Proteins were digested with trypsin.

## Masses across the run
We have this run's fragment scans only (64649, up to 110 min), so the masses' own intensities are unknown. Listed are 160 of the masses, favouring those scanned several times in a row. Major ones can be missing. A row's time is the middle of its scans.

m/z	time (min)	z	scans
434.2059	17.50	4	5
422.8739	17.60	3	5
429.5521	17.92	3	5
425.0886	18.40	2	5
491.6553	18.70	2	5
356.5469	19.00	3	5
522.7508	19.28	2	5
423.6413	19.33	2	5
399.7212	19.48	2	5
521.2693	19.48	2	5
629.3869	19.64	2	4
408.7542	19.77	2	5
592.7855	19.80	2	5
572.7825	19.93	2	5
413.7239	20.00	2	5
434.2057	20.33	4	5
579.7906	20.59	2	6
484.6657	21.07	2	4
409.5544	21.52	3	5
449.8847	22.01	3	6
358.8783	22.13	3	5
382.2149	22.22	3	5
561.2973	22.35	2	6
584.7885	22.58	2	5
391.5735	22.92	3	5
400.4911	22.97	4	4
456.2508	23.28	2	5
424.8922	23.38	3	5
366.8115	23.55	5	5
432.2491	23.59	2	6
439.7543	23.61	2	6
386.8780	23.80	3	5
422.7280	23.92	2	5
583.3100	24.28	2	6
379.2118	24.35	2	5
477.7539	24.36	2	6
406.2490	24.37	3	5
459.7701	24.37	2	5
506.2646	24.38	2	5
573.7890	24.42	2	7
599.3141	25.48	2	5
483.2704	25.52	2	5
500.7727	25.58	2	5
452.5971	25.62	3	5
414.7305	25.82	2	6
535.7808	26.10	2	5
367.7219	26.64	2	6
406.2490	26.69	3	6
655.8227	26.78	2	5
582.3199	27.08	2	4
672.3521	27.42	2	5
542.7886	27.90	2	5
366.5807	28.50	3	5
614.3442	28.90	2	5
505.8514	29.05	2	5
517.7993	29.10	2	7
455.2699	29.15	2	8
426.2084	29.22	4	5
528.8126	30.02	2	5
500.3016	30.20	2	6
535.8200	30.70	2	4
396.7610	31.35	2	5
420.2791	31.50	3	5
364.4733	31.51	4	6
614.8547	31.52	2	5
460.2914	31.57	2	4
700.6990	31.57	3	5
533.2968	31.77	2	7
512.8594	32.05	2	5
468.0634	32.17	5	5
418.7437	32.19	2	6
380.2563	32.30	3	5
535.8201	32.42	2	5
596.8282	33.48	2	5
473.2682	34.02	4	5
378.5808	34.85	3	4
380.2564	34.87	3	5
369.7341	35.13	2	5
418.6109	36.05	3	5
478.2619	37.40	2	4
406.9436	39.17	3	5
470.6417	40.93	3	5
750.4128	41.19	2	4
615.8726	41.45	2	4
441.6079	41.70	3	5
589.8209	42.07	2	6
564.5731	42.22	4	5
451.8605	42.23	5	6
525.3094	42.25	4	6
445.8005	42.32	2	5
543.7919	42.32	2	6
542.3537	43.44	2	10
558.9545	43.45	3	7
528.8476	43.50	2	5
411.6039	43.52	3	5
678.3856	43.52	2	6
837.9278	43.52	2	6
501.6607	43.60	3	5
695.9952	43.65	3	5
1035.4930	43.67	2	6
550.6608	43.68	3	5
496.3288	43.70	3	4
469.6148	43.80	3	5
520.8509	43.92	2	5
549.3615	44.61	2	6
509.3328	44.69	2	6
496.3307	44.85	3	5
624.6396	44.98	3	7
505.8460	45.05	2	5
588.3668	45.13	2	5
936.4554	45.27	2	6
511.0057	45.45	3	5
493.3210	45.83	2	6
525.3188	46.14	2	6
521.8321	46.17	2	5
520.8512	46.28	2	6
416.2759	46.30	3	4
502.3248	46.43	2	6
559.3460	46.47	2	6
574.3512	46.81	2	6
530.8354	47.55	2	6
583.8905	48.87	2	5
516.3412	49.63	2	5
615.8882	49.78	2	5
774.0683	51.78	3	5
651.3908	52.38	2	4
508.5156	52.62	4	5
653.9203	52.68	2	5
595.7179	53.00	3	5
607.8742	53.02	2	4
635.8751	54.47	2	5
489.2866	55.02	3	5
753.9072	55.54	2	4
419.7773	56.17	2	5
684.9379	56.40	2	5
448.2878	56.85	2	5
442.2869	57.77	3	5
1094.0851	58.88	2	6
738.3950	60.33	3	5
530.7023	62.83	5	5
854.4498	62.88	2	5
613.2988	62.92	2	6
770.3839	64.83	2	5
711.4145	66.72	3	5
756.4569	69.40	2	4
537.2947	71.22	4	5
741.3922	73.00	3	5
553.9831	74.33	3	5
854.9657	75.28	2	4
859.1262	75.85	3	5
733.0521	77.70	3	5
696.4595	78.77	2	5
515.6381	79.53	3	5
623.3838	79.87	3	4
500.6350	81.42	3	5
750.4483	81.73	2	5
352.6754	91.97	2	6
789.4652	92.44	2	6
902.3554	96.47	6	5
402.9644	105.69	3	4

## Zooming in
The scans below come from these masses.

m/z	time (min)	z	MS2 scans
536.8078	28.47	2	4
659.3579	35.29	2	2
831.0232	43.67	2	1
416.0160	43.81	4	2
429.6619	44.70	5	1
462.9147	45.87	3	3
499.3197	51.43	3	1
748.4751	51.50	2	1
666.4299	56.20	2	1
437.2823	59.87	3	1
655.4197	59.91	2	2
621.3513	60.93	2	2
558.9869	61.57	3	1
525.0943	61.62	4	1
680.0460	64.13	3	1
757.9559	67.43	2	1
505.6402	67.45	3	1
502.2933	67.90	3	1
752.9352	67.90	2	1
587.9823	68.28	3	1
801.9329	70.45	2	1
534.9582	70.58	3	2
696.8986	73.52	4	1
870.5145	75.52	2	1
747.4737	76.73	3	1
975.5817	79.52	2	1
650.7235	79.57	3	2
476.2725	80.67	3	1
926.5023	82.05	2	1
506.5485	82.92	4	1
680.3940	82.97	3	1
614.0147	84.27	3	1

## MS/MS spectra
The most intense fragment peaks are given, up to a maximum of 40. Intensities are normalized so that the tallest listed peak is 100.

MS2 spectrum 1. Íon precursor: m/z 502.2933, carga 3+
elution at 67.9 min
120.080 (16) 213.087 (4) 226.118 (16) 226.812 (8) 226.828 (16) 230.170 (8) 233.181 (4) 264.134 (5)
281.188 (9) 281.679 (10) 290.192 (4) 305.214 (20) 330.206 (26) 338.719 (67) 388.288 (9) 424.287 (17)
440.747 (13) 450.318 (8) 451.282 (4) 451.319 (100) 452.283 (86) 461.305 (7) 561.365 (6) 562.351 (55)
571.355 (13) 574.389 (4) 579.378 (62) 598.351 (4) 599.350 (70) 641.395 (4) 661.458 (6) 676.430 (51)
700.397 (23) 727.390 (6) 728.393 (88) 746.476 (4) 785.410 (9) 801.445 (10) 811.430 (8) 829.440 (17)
Best candidate: [+304.2071]-FFETPQK[+304.2071] - 99%
Fragment assignments: 120.080 = F immonium, 226.118 = int. PQ, 281.679 = y2-NH3 2+, 290.192 = y2 2+, 305.214 = intact tag, 330.206 = y3-NH3 2+, 338.719 = y3 2+, 424.287 = a1, 451.319 = y1, 452.283 = b1, 561.365 = y2-H2O, 562.351 = y2-NH3, 571.355 = a2, 579.378 = y2, 599.350 = b2, 676.430 = y3, 700.397 = a3, 728.393 = b3, 801.445 = a4, 811.430 = b4-H2O, 829.440 = b4

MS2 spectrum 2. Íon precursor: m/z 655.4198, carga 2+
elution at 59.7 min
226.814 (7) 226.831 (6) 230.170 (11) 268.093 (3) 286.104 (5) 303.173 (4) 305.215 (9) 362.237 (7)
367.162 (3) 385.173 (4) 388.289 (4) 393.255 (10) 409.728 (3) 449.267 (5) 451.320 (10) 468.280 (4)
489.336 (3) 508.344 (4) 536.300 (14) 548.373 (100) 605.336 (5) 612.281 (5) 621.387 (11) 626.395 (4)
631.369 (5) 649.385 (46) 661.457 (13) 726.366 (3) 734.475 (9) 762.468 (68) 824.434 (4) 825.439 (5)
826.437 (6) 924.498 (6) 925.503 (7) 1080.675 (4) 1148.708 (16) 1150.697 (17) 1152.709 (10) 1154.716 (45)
Best candidate: [+304.2071]-GSSLLPK[+304.2071] - 99%
Fragment assignments: 305.215 = intact tag, 362.237 = b1, 449.267 = b2, 451.320 = y1, 536.300 = b3, 548.373 = y2, 621.387 = a4, 631.369 = b4-H2O, 649.385 = b4, 661.457 = y3, 734.475 = a5, 762.468 = b5

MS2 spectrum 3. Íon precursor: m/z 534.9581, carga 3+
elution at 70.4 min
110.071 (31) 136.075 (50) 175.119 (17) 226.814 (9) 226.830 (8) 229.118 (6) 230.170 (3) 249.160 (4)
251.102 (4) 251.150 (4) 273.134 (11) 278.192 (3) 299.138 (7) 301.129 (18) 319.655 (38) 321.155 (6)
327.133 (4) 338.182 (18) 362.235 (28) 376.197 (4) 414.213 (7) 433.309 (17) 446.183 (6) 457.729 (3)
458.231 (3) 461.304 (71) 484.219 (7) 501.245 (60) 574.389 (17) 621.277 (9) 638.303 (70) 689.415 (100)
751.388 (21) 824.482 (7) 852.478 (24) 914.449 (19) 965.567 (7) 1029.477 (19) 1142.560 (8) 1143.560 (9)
Best candidate: [+304.2071]-GVIDYLHYYR - 99%
Fragment assignments: 110.071 = H immonium, 136.075 = Y immonium, 175.119 = y1, 229.118 = int. ID, 251.150 = int. LH, 273.134 = int. HY-CO, 299.138 = int. YY-CO, 301.129 = int. HY, 319.655 = y4 2+, 321.155 = y2-NH3, 327.133 = int. YY, 338.182 = y2, 362.235 = b1, 376.197 = y5 2+, 414.213 = int. YLH, 433.309 = a2, 457.729 = y6 2+, 458.231 = y6 2+ isotope, 461.304 = b2, 484.219 = y3-NH3, 501.245 = y3, 574.389 = b3, 621.277 = y4-NH3, 638.303 = y4, 689.415 = b4, 751.388 = y5, 824.482 = a5, 852.478 = b5, 914.449 = y6, 965.567 = b6, 1029.477 = y7, 1142.560 = y8, 1143.560 = y8 isotope

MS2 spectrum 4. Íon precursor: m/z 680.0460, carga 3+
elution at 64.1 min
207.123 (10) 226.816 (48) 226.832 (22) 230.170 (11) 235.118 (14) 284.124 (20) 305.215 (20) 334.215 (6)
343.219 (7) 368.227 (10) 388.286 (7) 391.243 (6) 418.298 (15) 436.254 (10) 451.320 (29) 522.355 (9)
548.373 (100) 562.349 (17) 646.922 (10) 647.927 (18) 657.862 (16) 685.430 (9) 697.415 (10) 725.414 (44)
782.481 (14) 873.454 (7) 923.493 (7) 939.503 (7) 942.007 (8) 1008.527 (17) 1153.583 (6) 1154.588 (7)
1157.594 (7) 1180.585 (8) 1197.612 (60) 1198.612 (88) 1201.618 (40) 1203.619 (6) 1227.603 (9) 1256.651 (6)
Best candidate: [+304.2071]-IGSYPADFTPHPK[+304.2071] - 99%
Fragment assignments: 284.124 = int. PAD, 305.215 = intact tag, 343.219 = y3 2+, 418.298 = b1, 451.320 = y1, 548.373 = y2, 562.349 = b3, 685.430 = y3, 697.415 = a4, 725.414 = b4, 782.481 = y4, 1008.527 = b7, 1256.651 = b9

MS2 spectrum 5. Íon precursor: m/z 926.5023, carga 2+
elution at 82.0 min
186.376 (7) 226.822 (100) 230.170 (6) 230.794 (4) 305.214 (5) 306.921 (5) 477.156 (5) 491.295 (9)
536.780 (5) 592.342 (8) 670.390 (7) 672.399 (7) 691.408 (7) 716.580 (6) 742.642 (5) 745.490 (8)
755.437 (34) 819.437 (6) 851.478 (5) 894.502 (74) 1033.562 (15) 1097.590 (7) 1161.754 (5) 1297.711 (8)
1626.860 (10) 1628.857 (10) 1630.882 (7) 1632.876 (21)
Best candidate: [+304.2071]-WTVNLDM[+15.9949]PSLSLR - 90%
Fragment assignments: 305.214 = intact tag, 491.295 = b1, 592.342 = b2, 672.399 = y6, 691.408 = b3, 755.437 = y7-CH4SO, 819.437 = y7, 894.502 = prec-CH4SO 2+, 1033.562 = b6, 1097.590 = y10-CH4SO, 1297.711 = y12-CH4SO

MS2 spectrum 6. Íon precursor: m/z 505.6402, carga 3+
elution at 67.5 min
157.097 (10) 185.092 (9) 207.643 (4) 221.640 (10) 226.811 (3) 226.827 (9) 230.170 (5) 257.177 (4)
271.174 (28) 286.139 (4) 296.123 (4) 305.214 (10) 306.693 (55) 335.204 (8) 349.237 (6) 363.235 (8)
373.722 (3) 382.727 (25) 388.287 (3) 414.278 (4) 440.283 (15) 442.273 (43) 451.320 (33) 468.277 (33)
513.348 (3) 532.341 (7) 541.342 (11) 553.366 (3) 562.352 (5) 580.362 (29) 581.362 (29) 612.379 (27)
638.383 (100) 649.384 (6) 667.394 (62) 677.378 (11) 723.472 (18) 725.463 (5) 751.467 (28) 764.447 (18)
Best candidate: [+304.2071]-YLGLPSEK[+304.2071] - 99%
Fragment assignments: 157.097 = int. PS-CO, 185.092 = int. PS, 305.214 = intact tag, 373.722 = y4-H2O 2+, 382.727 = y4 2+, 440.283 = a1, 451.320 = y1, 468.277 = b1, 553.366 = a2, 562.352 = y2-H2O, 580.362 = y2, 581.362 = b2, 638.383 = b3, 649.384 = y3-H2O, 667.394 = y3, 723.472 = a4, 751.467 = b4, 764.447 = y4

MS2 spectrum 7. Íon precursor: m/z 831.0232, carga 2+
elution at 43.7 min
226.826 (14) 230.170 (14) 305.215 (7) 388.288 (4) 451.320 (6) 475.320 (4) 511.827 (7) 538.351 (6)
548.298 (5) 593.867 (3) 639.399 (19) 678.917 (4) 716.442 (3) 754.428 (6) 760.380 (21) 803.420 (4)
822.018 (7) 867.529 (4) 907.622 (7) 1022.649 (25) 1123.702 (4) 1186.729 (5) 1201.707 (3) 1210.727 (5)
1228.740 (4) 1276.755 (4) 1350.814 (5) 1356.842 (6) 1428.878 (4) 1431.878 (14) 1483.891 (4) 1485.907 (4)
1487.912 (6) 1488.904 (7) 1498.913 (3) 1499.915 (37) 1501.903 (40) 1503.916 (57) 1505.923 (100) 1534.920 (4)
Best candidate: [+304.2071]-GLK[+304.2071]DTSK[+304.2071] - 99%
Fragment assignments: 305.215 = intact tag, 451.320 = y1, 475.320 = b2, 511.827 = b4 2+, 538.351 = y2, 593.867 = y5 2+, 639.399 = y3, 754.428 = y4, 822.018 = prec-H2O 2+, 907.622 = b3, 1022.649 = b4, 1123.702 = b5, 1186.729 = y5, 1210.727 = b6

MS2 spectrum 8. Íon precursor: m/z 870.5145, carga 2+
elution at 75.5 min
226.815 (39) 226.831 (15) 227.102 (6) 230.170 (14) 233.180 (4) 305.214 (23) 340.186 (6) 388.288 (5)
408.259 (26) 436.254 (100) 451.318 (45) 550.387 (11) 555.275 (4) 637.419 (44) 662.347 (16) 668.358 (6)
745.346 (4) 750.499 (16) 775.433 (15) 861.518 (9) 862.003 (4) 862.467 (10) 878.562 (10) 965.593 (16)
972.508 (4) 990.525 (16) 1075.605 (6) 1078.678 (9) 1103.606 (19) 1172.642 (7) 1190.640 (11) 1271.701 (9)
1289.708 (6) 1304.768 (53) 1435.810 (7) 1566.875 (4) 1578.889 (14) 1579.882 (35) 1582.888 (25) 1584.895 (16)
Best candidate: [+304.2071]-MPELSQISVK[+304.2071] - 99%
Fragment assignments: 227.102 = int. PE, 305.214 = intact tag, 340.186 = int. PEL, 408.259 = a1, 436.254 = b1, 451.318 = y1, 550.387 = y2, 555.275 = int. PELSQ, 637.419 = y3, 662.347 = b3, 668.358 = int. PELSQI, 750.499 = y4, 775.433 = b4, 862.003 = prec-NH3 2+, 862.467 = b5, 878.562 = y5, 965.593 = y6, 972.508 = b6-H2O, 990.525 = b6, 1075.605 = a7, 1078.678 = y7, 1103.606 = b7, 1190.640 = b8, 1271.701 = b9-H2O, 1289.708 = b9, 1304.768 = y9

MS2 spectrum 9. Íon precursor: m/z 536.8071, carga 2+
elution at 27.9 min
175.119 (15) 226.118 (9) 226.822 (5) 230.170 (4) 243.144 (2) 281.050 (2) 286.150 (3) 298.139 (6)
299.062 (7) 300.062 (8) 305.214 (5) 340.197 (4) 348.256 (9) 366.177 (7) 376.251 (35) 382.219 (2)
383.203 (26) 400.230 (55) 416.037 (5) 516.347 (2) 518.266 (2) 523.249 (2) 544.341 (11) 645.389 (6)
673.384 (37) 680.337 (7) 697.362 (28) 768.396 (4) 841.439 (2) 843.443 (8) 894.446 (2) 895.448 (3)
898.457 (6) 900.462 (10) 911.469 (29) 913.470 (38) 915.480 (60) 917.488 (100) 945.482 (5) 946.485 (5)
Best candidate: [+304.2071]-APAEPQR - 98%
Fragment assignments: 175.119 = y1, 286.150 = y2-NH3, 298.139 = int. PAE, 305.214 = intact tag, 348.256 = a1, 376.251 = b1, 382.219 = y3-H2O, 383.203 = y3-NH3, 400.230 = y3, 516.347 = a3, 523.249 = int. PAEPQ, 544.341 = b3, 645.389 = a4, 673.384 = b4, 680.337 = y6-NH3, 697.362 = y6

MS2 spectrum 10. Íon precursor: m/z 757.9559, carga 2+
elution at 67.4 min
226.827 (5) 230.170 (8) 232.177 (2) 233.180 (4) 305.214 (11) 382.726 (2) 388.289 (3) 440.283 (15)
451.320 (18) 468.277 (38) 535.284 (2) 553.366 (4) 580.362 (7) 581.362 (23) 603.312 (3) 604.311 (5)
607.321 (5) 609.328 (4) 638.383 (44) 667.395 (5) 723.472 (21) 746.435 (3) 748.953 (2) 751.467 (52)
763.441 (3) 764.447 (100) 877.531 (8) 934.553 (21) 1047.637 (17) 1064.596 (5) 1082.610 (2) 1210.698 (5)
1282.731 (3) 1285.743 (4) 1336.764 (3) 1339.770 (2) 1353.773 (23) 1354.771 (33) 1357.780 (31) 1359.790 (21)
Same neutral mass as scan 6, at another charge and at about the same time. Shared peaks include that scan's b2, b3, b4, y1, y2, y3, y4 and y4 2+.
Best candidate: [+304.2071]-YLGLPSEK[+304.2071] - 99%
Fragment assignments: 305.214 = intact tag, 382.726 = y4 2+, 440.283 = a1, 451.320 = y1, 468.277 = b1, 553.366 = a2, 580.362 = y2, 581.362 = b2, 638.383 = b3, 667.395 = y3, 723.472 = a4, 746.435 = y4-H2O, 748.953 = prec-H2O 2+, 751.467 = b4, 764.447 = y4, 877.531 = y5, 934.553 = y6, 1047.637 = y7, 1064.596 = b7

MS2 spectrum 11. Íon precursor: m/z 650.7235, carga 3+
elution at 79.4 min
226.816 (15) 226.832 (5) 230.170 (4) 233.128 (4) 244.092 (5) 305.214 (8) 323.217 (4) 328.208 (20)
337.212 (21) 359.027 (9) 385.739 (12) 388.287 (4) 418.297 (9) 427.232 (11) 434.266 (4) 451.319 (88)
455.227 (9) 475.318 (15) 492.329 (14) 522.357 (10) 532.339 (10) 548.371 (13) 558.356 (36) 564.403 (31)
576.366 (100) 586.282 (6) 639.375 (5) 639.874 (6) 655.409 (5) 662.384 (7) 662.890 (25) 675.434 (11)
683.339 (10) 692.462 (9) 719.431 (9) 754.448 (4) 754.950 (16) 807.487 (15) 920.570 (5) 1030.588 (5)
Best candidate: [+304.2071]-LGTPPPYLDQLK[+304.2071] - 99%
Fragment assignments: 244.092 = int. DQ, 305.214 = intact tag, 418.297 = b1, 451.319 = y1, 455.227 = int. PPPY, 475.318 = b2, 548.371 = a3, 558.356 = b3-H2O, 564.403 = y2, 576.366 = b3, 586.282 = int. PPYLD, 639.375 = y8 2+, 639.874 = y8 2+ isotope, 655.409 = b4-H2O, 675.434 = y3-NH3, 683.339 = int. PPPYLD, 692.462 = y3, 807.487 = y4, 920.570 = y5, 1030.588 = b7

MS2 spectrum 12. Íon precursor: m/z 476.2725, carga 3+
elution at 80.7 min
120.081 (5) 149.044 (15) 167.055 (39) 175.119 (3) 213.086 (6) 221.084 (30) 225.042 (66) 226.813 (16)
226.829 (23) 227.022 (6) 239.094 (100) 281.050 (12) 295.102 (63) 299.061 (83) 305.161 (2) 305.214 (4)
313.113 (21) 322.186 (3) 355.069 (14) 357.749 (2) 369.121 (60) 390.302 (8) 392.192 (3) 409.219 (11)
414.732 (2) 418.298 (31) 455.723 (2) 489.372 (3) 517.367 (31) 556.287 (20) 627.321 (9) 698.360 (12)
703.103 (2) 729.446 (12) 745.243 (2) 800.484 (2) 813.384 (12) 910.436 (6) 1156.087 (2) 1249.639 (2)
Best candidate: [+304.2071]-IVPDAAFSFR - 50%; else [+304.2071]-LVPDAAFSFR - 50%
Fragment assignments, assuming the first: 120.081 = F immonium, 175.119 = y1, 305.161 = y2-NH3, 305.214 = intact tag, 322.186 = y2, 390.302 = a1, 392.192 = y3-NH3, 409.219 = y3, 418.298 = b1, 455.723 = y8 2+, 489.372 = a2, 517.367 = b2, 556.287 = y4, 627.321 = y5, 698.360 = y6, 729.446 = b4, 800.484 = b5, 813.384 = y7, 910.436 = y8

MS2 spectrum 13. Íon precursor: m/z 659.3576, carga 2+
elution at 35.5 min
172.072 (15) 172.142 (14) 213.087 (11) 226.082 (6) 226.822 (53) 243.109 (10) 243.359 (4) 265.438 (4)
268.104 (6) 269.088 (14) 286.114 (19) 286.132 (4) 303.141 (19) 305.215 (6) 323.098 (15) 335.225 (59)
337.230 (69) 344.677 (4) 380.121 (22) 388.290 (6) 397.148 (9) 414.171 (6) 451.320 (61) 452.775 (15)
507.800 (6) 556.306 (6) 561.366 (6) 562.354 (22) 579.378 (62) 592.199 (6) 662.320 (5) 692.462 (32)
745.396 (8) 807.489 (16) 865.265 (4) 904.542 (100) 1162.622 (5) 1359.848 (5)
Best candidate: GNNQPDIQK[+304.2071] - 99%
Fragment assignments: 172.072 = b2, 213.087 = int. PD, 243.109 = int. NQ, 268.104 = b3-H2O, 269.088 = b3-NH3, 286.114 = b3, 305.215 = intact tag, 397.148 = b4-NH3, 414.171 = b4, 451.320 = y1, 452.775 = y5 2+, 507.800 = y6-H2O 2+, 561.366 = y2-H2O, 562.354 = y2-NH3, 579.378 = y2, 692.462 = y3, 807.489 = y4, 904.542 = y5

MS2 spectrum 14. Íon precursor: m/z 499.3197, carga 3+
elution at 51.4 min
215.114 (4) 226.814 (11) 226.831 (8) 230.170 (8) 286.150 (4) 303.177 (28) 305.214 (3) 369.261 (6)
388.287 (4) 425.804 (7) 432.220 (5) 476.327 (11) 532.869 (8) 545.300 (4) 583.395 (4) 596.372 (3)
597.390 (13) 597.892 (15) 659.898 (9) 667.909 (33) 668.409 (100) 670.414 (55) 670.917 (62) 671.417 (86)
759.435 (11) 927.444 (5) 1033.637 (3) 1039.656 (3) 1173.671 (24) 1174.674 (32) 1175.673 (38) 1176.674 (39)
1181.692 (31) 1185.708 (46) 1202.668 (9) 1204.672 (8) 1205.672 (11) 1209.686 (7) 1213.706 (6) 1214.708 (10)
Best candidate: [+304.2071]-K[+304.2071]LTLEAGR - 90%
Fragment assignments: 215.114 = y2-NH3, 286.150 = y3-NH3, 303.177 = y3, 305.214 = intact tag, 369.261 = b1 2+, 425.804 = b2 2+, 432.220 = y4, 476.327 = b3 2+, 532.869 = b4 2+, 545.300 = y5, 597.390 = b5 2+, 597.892 = b5 2+ isotope, 759.435 = y7

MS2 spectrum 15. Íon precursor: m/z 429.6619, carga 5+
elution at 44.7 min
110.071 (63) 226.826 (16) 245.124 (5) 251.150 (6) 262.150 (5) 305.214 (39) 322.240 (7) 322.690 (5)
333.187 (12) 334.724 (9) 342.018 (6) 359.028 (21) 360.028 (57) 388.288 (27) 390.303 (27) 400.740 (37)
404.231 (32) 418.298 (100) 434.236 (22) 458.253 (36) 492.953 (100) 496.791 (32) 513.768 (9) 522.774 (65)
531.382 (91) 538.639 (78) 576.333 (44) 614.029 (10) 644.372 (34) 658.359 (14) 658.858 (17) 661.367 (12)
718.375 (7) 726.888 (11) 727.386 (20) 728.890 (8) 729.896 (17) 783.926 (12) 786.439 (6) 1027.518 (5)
Best candidate: [+304.2071]-ILHK[+304.2071]EDRPLTASR - 99%
Fragment assignments: 110.071 = H immonium, 245.124 = y2-NH3, 251.150 = int. LH, 262.150 = y2, 305.214 = intact tag, 322.690 = y6 2+, 333.187 = y3, 334.724 = b3 2+, 390.303 = a1, 400.740 = y7 2+, 418.298 = b1, 434.236 = y4, 458.253 = y8 2+, 492.953 = y10 3+, 513.768 = y9-H2O 2+, 522.774 = y9 2+, 531.382 = b2, 538.639 = y11 3+, 576.333 = y12 3+, 644.372 = y6, 1027.518 = y9-NH3

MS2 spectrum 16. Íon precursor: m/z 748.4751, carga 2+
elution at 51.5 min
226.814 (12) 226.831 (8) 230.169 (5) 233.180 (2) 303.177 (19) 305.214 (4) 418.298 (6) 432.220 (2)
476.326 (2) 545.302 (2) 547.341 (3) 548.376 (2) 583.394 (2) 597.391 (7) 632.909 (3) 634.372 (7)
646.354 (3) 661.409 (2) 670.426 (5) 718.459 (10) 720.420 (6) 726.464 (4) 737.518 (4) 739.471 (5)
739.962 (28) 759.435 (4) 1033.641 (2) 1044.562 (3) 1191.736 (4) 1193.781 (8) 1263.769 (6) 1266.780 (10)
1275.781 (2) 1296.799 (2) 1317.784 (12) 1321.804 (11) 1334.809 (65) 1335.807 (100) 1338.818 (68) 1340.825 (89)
Same neutral mass as scan 14, at another charge and at about the same time. Shared peaks include that scan's b5 2+, y3, y4, y5 and y7.
Best candidate: [+304.2071]-K[+304.2071]LTLEAGR - 99%
Fragment assignments: 303.177 = y3, 305.214 = intact tag, 432.220 = y4, 545.302 = y5, 597.391 = b5 2+, 632.909 = b6 2+, 646.354 = y6, 737.518 = b1, 739.471 = prec-H2O 2+, 739.962 = prec-NH3 2+, 759.435 = y7, 1193.781 = b5

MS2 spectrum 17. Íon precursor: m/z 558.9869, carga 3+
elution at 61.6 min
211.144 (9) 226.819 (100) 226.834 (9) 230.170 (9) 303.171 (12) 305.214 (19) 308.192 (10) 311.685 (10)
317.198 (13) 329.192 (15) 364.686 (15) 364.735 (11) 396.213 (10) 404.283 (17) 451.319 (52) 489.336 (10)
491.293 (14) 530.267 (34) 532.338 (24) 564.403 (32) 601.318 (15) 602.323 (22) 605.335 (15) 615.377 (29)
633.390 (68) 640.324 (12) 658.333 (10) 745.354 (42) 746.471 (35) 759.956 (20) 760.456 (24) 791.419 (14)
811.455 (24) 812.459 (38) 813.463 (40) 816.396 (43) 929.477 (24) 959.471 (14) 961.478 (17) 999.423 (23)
Best candidate: [+304.2071]-VQTLLASQSNPGR - 99%
Fragment assignments: 305.214 = intact tag, 329.192 = y3, 404.283 = b1, 530.267 = y5, 532.338 = b2, 615.377 = b3-H2O, 633.390 = b3, 640.324 = y6-H2O, 658.333 = y6, 745.354 = y7, 746.471 = b4, 816.396 = y8, 929.477 = y9

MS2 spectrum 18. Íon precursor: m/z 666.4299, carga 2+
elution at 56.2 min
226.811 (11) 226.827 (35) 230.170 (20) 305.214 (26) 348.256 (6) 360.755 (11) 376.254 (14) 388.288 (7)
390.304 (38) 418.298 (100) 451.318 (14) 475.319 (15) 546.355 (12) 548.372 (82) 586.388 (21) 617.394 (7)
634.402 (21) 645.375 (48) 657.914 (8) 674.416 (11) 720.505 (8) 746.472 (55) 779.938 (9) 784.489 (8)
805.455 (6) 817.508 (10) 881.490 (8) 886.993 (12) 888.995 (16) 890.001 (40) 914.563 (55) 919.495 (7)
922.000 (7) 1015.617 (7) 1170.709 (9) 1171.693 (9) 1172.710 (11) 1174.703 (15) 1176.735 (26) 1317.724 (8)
Best candidate: [+304.2071]-LPAPTPK[+304.2071] - 80%
Fragment assignments: 305.214 = intact tag, 390.304 = a1, 418.298 = b1, 451.318 = y1, 548.372 = y2, 586.388 = b3, 657.914 = prec-NH3 2+, 746.472 = y4, 784.489 = b5, 817.508 = y5, 914.563 = y6
Likely also present: [+304.2071]-AVAAGMNPM[+15.9949]DLK[+304.2071]R/3 at m/z 666.71, with 475.319 = b2, 546.355 = b3, 617.394 = b4, 674.416 = b5, 720.505 = y3, 805.455 = b6, 919.495 = b7

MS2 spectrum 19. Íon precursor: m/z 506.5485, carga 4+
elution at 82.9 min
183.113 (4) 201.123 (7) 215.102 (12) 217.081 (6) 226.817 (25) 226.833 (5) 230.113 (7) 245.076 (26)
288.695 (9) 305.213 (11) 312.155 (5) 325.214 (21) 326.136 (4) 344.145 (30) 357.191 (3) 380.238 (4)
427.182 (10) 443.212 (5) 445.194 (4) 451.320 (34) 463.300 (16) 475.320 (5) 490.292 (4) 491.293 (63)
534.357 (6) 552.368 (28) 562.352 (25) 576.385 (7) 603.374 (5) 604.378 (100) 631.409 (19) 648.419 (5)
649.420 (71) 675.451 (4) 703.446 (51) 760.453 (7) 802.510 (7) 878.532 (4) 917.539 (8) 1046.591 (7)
Best candidate: [+304.2071]-WLVVDEVTQPTK[+304.2071] - 99%
Fragment assignments: 183.113 = int. VT-H2O, 201.123 = int. VT, 215.102 = int. VD, 217.081 = int. DE-CO, 230.113 = int. TQ, 245.076 = int. DE, 305.213 = intact tag, 325.214 = y3 2+, 326.136 = int. VDE-H2O, 344.145 = int. VDE, 380.238 = y4-H2O 2+, 443.212 = int. VVDE, 445.194 = int. DEVT, 451.320 = y1, 463.300 = a1, 491.293 = b1, 534.357 = y2-H2O, 552.368 = y2, 576.385 = a2, 604.378 = b2, 631.409 = y3-H2O, 649.420 = y3, 675.451 = a3, 703.446 = b3, 760.453 = y4-NH3, 802.510 = b4, 878.532 = y5, 917.539 = b5, 1046.591 = b6

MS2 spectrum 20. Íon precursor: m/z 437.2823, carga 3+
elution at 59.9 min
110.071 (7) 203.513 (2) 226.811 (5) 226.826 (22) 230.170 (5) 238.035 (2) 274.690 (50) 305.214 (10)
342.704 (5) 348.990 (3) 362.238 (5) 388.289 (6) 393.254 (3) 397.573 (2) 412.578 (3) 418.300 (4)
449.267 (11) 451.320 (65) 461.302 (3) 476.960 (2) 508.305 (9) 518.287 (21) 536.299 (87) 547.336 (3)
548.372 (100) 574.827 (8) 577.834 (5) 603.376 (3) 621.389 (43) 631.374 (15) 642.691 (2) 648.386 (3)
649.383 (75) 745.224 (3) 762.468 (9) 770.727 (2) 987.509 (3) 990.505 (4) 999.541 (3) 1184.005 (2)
Same neutral mass as scan 2, at another charge and at about the same time. Shared peaks include that scan's b1, b2, b3, b4, b5, y1 and y2.
Best candidate: [+304.2071]-GSSLLPK[+304.2071] - 95%
Fragment assignments: 274.690 = y2 2+, 305.214 = intact tag, 362.238 = b1, 449.267 = b2, 451.320 = y1, 508.305 = a3, 518.287 = b3-H2O, 536.299 = b3, 548.372 = y2, 621.389 = a4, 631.374 = b4-H2O, 649.383 = b4, 762.468 = b5

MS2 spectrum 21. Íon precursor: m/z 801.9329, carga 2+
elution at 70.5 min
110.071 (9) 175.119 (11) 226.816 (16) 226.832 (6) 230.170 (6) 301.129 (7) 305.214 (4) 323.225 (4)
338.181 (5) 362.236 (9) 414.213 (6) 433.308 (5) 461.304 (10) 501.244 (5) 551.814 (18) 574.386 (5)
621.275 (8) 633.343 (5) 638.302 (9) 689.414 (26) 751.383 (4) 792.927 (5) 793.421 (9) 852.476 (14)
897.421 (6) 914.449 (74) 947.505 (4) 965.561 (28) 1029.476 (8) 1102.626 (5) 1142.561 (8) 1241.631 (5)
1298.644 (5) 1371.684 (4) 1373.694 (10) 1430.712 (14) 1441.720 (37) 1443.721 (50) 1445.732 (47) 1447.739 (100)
The same neutral mass as scan 3, at another charge and at about the same time. Shared peaks include that scan's y1, y2, y3, y4, y5, y6, y7 and y8.
Best candidate: [+304.2071]-GVIDYLHYYR - 99%
Fragment assignments: 110.071 = H immonium, 175.119 = y1, 301.129 = int. HY, 305.214 = intact tag, 338.181 = y2, 362.236 = b1, 414.213 = int. YLH, 433.308 = a2, 461.304 = b2, 501.244 = y3, 551.814 = b7 2+, 574.386 = b3, 621.275 = y4-NH3, 633.343 = b8 2+, 638.302 = y4, 689.414 = b4, 751.383 = y5, 792.927 = prec-H2O 2+, 793.421 = prec-NH3 2+, 852.476 = b5, 897.421 = y6-NH3, 914.449 = y6, 965.561 = b6, 1029.476 = y7, 1102.626 = b7, 1142.561 = y8, 1241.631 = y9

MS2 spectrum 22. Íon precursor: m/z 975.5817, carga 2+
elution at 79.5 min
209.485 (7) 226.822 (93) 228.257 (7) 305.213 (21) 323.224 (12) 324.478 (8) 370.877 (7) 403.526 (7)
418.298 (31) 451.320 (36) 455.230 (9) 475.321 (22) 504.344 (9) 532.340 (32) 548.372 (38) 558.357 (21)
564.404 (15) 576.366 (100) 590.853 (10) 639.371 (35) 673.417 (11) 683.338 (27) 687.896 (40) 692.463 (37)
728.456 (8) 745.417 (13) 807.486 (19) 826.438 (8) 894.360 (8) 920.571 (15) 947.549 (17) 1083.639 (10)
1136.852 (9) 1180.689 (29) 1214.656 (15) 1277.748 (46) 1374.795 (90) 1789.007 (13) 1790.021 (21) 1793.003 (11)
Same neutral mass as scan 11, at another charge and at about the same time. The peaks in common include that scan's b2, b3, y1, y2, y3, y4, y5 and y8 2+.
Best candidate: [+304.2071]-LGTPPPYLDQLK[+304.2071] - 99%
Fragment assignments: 305.213 = intact tag, 418.298 = b1, 451.320 = y1, 455.230 = int. PPPY, 475.321 = b2, 548.372 = a3, 558.357 = b3-H2O, 564.404 = y2, 576.366 = b3, 590.853 = y7 2+, 639.371 = y8 2+, 673.417 = b4, 683.338 = int. PPPYLD, 687.896 = y9 2+, 692.463 = y3, 807.486 = y4, 920.571 = y5, 1083.639 = y6, 1180.689 = y7, 1277.748 = y8, 1374.795 = y9

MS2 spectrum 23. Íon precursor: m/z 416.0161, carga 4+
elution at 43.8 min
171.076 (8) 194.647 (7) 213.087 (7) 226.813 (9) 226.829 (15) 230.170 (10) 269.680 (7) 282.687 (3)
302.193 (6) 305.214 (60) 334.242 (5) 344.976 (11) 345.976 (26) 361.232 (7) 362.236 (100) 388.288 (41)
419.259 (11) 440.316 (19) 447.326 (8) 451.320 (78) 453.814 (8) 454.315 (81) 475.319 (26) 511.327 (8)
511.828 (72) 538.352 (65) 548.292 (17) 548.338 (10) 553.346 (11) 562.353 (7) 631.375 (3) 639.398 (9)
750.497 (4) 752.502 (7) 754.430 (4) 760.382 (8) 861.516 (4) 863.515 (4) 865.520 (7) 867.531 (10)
The same neutral mass as scan 7, in a different charge state and at about the same time. Recurring here: scan 7's b2, b4 2+, y1, y2, y3 and y4.
Best candidate: [+304.2071]-GLK[+304.2071]DTSK[+304.2071] - 99%
Fragment assignments: 269.680 = y2 2+, 305.214 = intact tag, 334.242 = a1, 362.236 = b1, 447.326 = a2, 451.320 = y1, 454.315 = b3 2+, 475.319 = b2, 511.828 = b4 2+, 538.352 = y2, 548.338 = int. K[+304.2071]D, 553.346 = b5-H2O 2+, 562.353 = b5 2+, 639.398 = y3, 754.430 = y4

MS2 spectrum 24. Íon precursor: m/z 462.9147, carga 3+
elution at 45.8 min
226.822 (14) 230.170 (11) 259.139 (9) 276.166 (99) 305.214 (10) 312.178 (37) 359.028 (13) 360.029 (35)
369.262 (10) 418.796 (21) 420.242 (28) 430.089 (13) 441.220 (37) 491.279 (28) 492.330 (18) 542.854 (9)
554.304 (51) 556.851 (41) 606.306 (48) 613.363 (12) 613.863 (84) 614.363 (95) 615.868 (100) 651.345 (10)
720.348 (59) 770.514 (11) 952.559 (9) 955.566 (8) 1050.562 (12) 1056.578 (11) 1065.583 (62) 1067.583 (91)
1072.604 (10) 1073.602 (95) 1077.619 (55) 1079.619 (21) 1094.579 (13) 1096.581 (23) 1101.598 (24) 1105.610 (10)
Best candidate: [+304.2071]-DADNLLQ[+0.9840]HR - 99%
Fragment assignments: 305.214 = intact tag, 312.178 = y2, 420.242 = b1, 441.220 = y3, 491.279 = b2, 554.304 = y4, 606.306 = b3, 720.348 = b4

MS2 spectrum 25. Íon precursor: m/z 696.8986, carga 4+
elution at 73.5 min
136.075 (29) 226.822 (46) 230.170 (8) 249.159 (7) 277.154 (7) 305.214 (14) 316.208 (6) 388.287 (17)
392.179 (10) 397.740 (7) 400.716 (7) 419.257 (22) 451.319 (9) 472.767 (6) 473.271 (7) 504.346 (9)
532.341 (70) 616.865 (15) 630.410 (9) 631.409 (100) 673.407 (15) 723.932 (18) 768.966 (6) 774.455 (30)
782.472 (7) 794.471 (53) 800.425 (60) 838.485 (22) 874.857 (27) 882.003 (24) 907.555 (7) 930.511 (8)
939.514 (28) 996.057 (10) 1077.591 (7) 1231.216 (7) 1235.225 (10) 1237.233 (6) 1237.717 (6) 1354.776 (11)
Best candidate: [+304.2071]-NLVYLDSGATTLK[+304.2071]PQSVVDR - 99%
Fragment assignments: 136.075 = Y immonium, 249.159 = int. YL-CO, 277.154 = int. YL, 305.214 = intact tag, 392.179 = int. YLD, 400.716 = y7 2+, 419.257 = b1, 504.346 = a2, 532.341 = b2, 616.865 = y8 2+, 631.409 = b3, 673.407 = y9 2+, 723.932 = y10 2+, 774.455 = y11 2+, 794.471 = b4, 800.425 = y7, 838.485 = y13 2+, 882.003 = y14 2+, 907.555 = b5, 930.511 = y15-H2O 2+, 939.514 = y15 2+, 996.057 = y16 2+, 1077.591 = y17 2+

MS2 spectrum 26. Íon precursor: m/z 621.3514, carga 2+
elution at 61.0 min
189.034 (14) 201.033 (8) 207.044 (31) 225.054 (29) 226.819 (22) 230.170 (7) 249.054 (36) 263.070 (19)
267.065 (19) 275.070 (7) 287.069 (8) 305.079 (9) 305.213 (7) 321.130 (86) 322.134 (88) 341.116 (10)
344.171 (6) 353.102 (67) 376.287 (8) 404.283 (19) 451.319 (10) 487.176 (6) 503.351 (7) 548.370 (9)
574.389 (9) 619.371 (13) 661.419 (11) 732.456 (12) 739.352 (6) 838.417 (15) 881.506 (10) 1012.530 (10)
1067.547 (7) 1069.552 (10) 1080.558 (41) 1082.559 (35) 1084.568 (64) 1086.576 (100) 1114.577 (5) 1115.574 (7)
Best candidate: [+304.2071]-VVASYGWR - 90%
Fragment assignments: 305.213 = intact tag, 344.171 = y2-NH3, 376.287 = a1, 404.283 = b1, 503.351 = b2, 574.389 = b3, 661.419 = b4, 739.352 = y6, 838.417 = y7, 881.506 = b6

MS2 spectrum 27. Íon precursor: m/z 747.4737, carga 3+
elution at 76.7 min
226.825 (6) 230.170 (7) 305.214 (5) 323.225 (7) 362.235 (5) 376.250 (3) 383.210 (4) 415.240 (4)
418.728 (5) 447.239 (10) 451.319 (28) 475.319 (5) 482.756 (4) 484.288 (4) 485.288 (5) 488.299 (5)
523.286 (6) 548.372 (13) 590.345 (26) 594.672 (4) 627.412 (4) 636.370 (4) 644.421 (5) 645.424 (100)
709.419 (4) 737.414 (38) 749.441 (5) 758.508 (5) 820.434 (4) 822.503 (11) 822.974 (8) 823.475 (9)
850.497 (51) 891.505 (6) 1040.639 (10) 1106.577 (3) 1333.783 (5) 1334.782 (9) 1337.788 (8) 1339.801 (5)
Best candidate: [+304.2071]-ELSEGPITLIK[+304.2071]K[+304.2071] - 60%
Fragment assignments: 305.214 = intact tag, 451.319 = y1, 820.434 = b5, 1339.801 = b10-H2O
Likely also present: [+304.2071]-GLDFIPPK[+304.2071]/2 at m/z 747.96, with 475.319 = b2, 548.372 = y2, 590.345 = b3, 645.424 = y3, 737.414 = b4, 758.508 = y4, 850.497 = b5

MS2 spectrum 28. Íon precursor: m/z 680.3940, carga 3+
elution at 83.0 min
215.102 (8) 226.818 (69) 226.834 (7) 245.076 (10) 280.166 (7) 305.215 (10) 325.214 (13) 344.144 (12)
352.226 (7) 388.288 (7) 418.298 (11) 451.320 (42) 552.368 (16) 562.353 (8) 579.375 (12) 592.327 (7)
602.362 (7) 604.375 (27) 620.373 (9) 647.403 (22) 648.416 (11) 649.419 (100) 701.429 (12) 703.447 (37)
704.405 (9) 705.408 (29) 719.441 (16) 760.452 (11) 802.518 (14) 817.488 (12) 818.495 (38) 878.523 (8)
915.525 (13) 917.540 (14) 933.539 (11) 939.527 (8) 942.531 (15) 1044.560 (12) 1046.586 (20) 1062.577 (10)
Best candidate: none found

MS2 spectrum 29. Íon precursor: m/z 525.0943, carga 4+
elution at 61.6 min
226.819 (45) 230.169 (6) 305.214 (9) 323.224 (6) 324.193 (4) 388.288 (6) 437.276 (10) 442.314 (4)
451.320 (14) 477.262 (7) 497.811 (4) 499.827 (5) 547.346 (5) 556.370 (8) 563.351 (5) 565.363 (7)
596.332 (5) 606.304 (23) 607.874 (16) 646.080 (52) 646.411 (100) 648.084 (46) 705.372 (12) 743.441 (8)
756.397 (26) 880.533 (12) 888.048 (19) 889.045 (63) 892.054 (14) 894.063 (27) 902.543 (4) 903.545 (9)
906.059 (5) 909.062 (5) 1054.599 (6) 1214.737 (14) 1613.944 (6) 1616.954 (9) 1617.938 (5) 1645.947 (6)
Best candidate: [+304.2071]-GREIIILDK[+304.2071]K[+304.2071] - 90%
Fragment assignments: 305.214 = intact tag, 324.193 = b3 2+, 437.276 = b5 2+, 442.314 = y2 2+, 451.320 = y1, 499.827 = y3 2+, 556.370 = y4 2+, 607.874 = b8 2+, 743.441 = b4-NH3, 1214.737 = b8

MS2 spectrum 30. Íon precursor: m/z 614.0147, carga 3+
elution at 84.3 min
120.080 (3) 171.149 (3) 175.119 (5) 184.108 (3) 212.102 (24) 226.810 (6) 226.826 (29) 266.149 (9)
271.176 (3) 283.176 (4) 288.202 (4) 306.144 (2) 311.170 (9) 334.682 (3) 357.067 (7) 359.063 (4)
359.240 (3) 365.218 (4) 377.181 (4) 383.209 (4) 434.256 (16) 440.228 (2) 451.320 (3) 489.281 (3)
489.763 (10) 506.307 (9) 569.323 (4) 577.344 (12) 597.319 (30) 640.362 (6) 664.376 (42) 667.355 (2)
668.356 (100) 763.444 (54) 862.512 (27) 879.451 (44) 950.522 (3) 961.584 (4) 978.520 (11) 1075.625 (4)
Best candidate: [+304.2071]-EYAPNVVVSAFAIR - 99%
Fragment assignments: 120.080 = F immonium, 175.119 = y1, 184.108 = int. PN-CO, 212.102 = int. PN, 271.176 = y2-NH3, 288.202 = y2, 306.144 = int. SAF, 311.170 = int. PNV, 359.240 = y3, 377.181 = int. SAFA, 434.256 = b1, 489.281 = y4-NH3, 506.307 = y4, 569.323 = a2, 577.344 = y5, 597.319 = b2, 640.362 = a3, 664.376 = y6, 668.356 = b3, 763.444 = y7, 862.512 = y8, 879.451 = b5, 950.522 = a6, 961.584 = y9, 978.520 = b6, 1075.625 = y10

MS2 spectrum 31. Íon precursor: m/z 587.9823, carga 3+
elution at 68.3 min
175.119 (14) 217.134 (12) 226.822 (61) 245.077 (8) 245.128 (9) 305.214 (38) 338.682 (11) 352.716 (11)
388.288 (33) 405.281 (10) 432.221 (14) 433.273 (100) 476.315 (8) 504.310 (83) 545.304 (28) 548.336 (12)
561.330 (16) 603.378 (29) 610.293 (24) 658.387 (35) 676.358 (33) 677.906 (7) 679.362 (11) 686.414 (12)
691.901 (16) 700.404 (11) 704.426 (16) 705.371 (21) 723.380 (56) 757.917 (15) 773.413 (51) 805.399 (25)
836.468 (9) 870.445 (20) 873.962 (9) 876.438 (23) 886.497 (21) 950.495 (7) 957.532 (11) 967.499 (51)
Best candidate: [+304.2071]-QQDEALDLLQER - 99%
Fragment assignments: 175.119 = y1, 305.214 = intact tag, 405.281 = a1, 432.221 = y3, 433.273 = b1, 545.304 = y4, 561.330 = b2, 658.387 = y5, 676.358 = b3, 773.413 = y6, 805.399 = b4, 876.438 = b5, 886.497 = y7, 957.532 = y8
Likely also present: [+304.2071]-QAVTMDK[+304.2071]PFLNAYSR/4 at m/z 588.08, with 504.310 = b2, 603.378 = b3, 610.293 = y5, 704.426 = b4, 723.380 = y6, 870.445 = y7, 950.495 = b6, 967.499 = y8

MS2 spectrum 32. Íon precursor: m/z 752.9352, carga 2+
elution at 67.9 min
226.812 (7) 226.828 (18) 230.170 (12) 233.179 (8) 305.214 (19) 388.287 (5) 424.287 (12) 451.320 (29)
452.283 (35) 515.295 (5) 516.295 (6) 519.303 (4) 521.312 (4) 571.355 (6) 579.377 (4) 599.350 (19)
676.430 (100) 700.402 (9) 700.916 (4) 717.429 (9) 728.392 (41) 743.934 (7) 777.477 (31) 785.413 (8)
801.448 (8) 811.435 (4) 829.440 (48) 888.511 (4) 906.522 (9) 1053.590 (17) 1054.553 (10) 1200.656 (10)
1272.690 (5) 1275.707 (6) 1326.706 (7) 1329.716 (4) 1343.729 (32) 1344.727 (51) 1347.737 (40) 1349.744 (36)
Same neutral mass as scan 1, at another charge and at about the same time. Recurring here: scan 1's b1, b2, b3, b4, y1, y2 and y3.
Best candidate: [+304.2071]-FFETPQK[+304.2071] - 99%
Fragment assignments: 305.214 = intact tag, 424.287 = a1, 451.320 = y1, 452.283 = b1, 571.355 = a2, 579.377 = y2, 599.350 = b2, 676.430 = y3, 700.402 = a3, 728.392 = b3, 743.934 = prec-H2O 2+, 777.477 = y4, 801.448 = a4, 811.435 = b4-H2O, 829.440 = b4, 888.511 = y5-H2O, 906.522 = y5, 1053.590 = y6, 1054.553 = b6

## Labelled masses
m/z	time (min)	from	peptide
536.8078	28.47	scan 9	[+304.2071]-APAEPQR
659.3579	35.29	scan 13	GNNQPDIQK[+304.2071]
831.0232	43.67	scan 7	[+304.2071]-GLK[+304.2071]DTSK[+304.2071]
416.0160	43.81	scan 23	[+304.2071]-GLK[+304.2071]DTSK[+304.2071]
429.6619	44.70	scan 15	[+304.2071]-ILHK[+304.2071]EDRPLTASR
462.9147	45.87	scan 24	[+304.2071]-DADNLLQ[+0.9840]HR
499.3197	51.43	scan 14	[+304.2071]-K[+304.2071]LTLEAGR
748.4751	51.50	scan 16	[+304.2071]-K[+304.2071]LTLEAGR
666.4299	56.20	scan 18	[+304.2071]-LPAPTPK[+304.2071] (uncertain)
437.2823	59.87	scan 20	[+304.2071]-GSSLLPK[+304.2071]
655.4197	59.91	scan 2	[+304.2071]-GSSLLPK[+304.2071]
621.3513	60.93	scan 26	[+304.2071]-VVASYGWR
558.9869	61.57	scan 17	[+304.2071]-VQTLLASQSNPGR
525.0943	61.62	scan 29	[+304.2071]-GREIIILDK[+304.2071]K[+304.2071]
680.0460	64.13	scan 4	[+304.2071]-IGSYPADFTPHPK[+304.2071]
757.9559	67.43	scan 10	[+304.2071]-YLGLPSEK[+304.2071]
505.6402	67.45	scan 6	[+304.2071]-YLGLPSEK[+304.2071]
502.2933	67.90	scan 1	[+304.2071]-FFETPQK[+304.2071]
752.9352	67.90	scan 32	[+304.2071]-FFETPQK[+304.2071]
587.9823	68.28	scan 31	[+304.2071]-QQDEALDLLQER
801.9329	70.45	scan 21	[+304.2071]-GVIDYLHYYR
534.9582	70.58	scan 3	[+304.2071]-GVIDYLHYYR
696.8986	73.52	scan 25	[+304.2071]-NLVYLDSGATTLK[+304.2071]PQSVVDR
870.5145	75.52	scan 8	[+304.2071]-MPELSQISVK[+304.2071]
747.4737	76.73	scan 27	[+304.2071]-ELSEGPITLIK[+304.2071]K[+304.2071] (uncertain)
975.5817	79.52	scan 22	[+304.2071]-LGTPPPYLDQLK[+304.2071]
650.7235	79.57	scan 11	[+304.2071]-LGTPPPYLDQLK[+304.2071]
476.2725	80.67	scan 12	[+304.2071]-IVPDAAFSFR (I or L uncertain)
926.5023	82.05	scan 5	[+304.2071]-WTVNLDM[+15.9949]PSLSLR
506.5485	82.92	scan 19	[+304.2071]-WLVVDEVTQPTK[+304.2071]
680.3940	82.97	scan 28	unlabelled
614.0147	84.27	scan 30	[+304.2071]-EYAPNVVVSAFAIR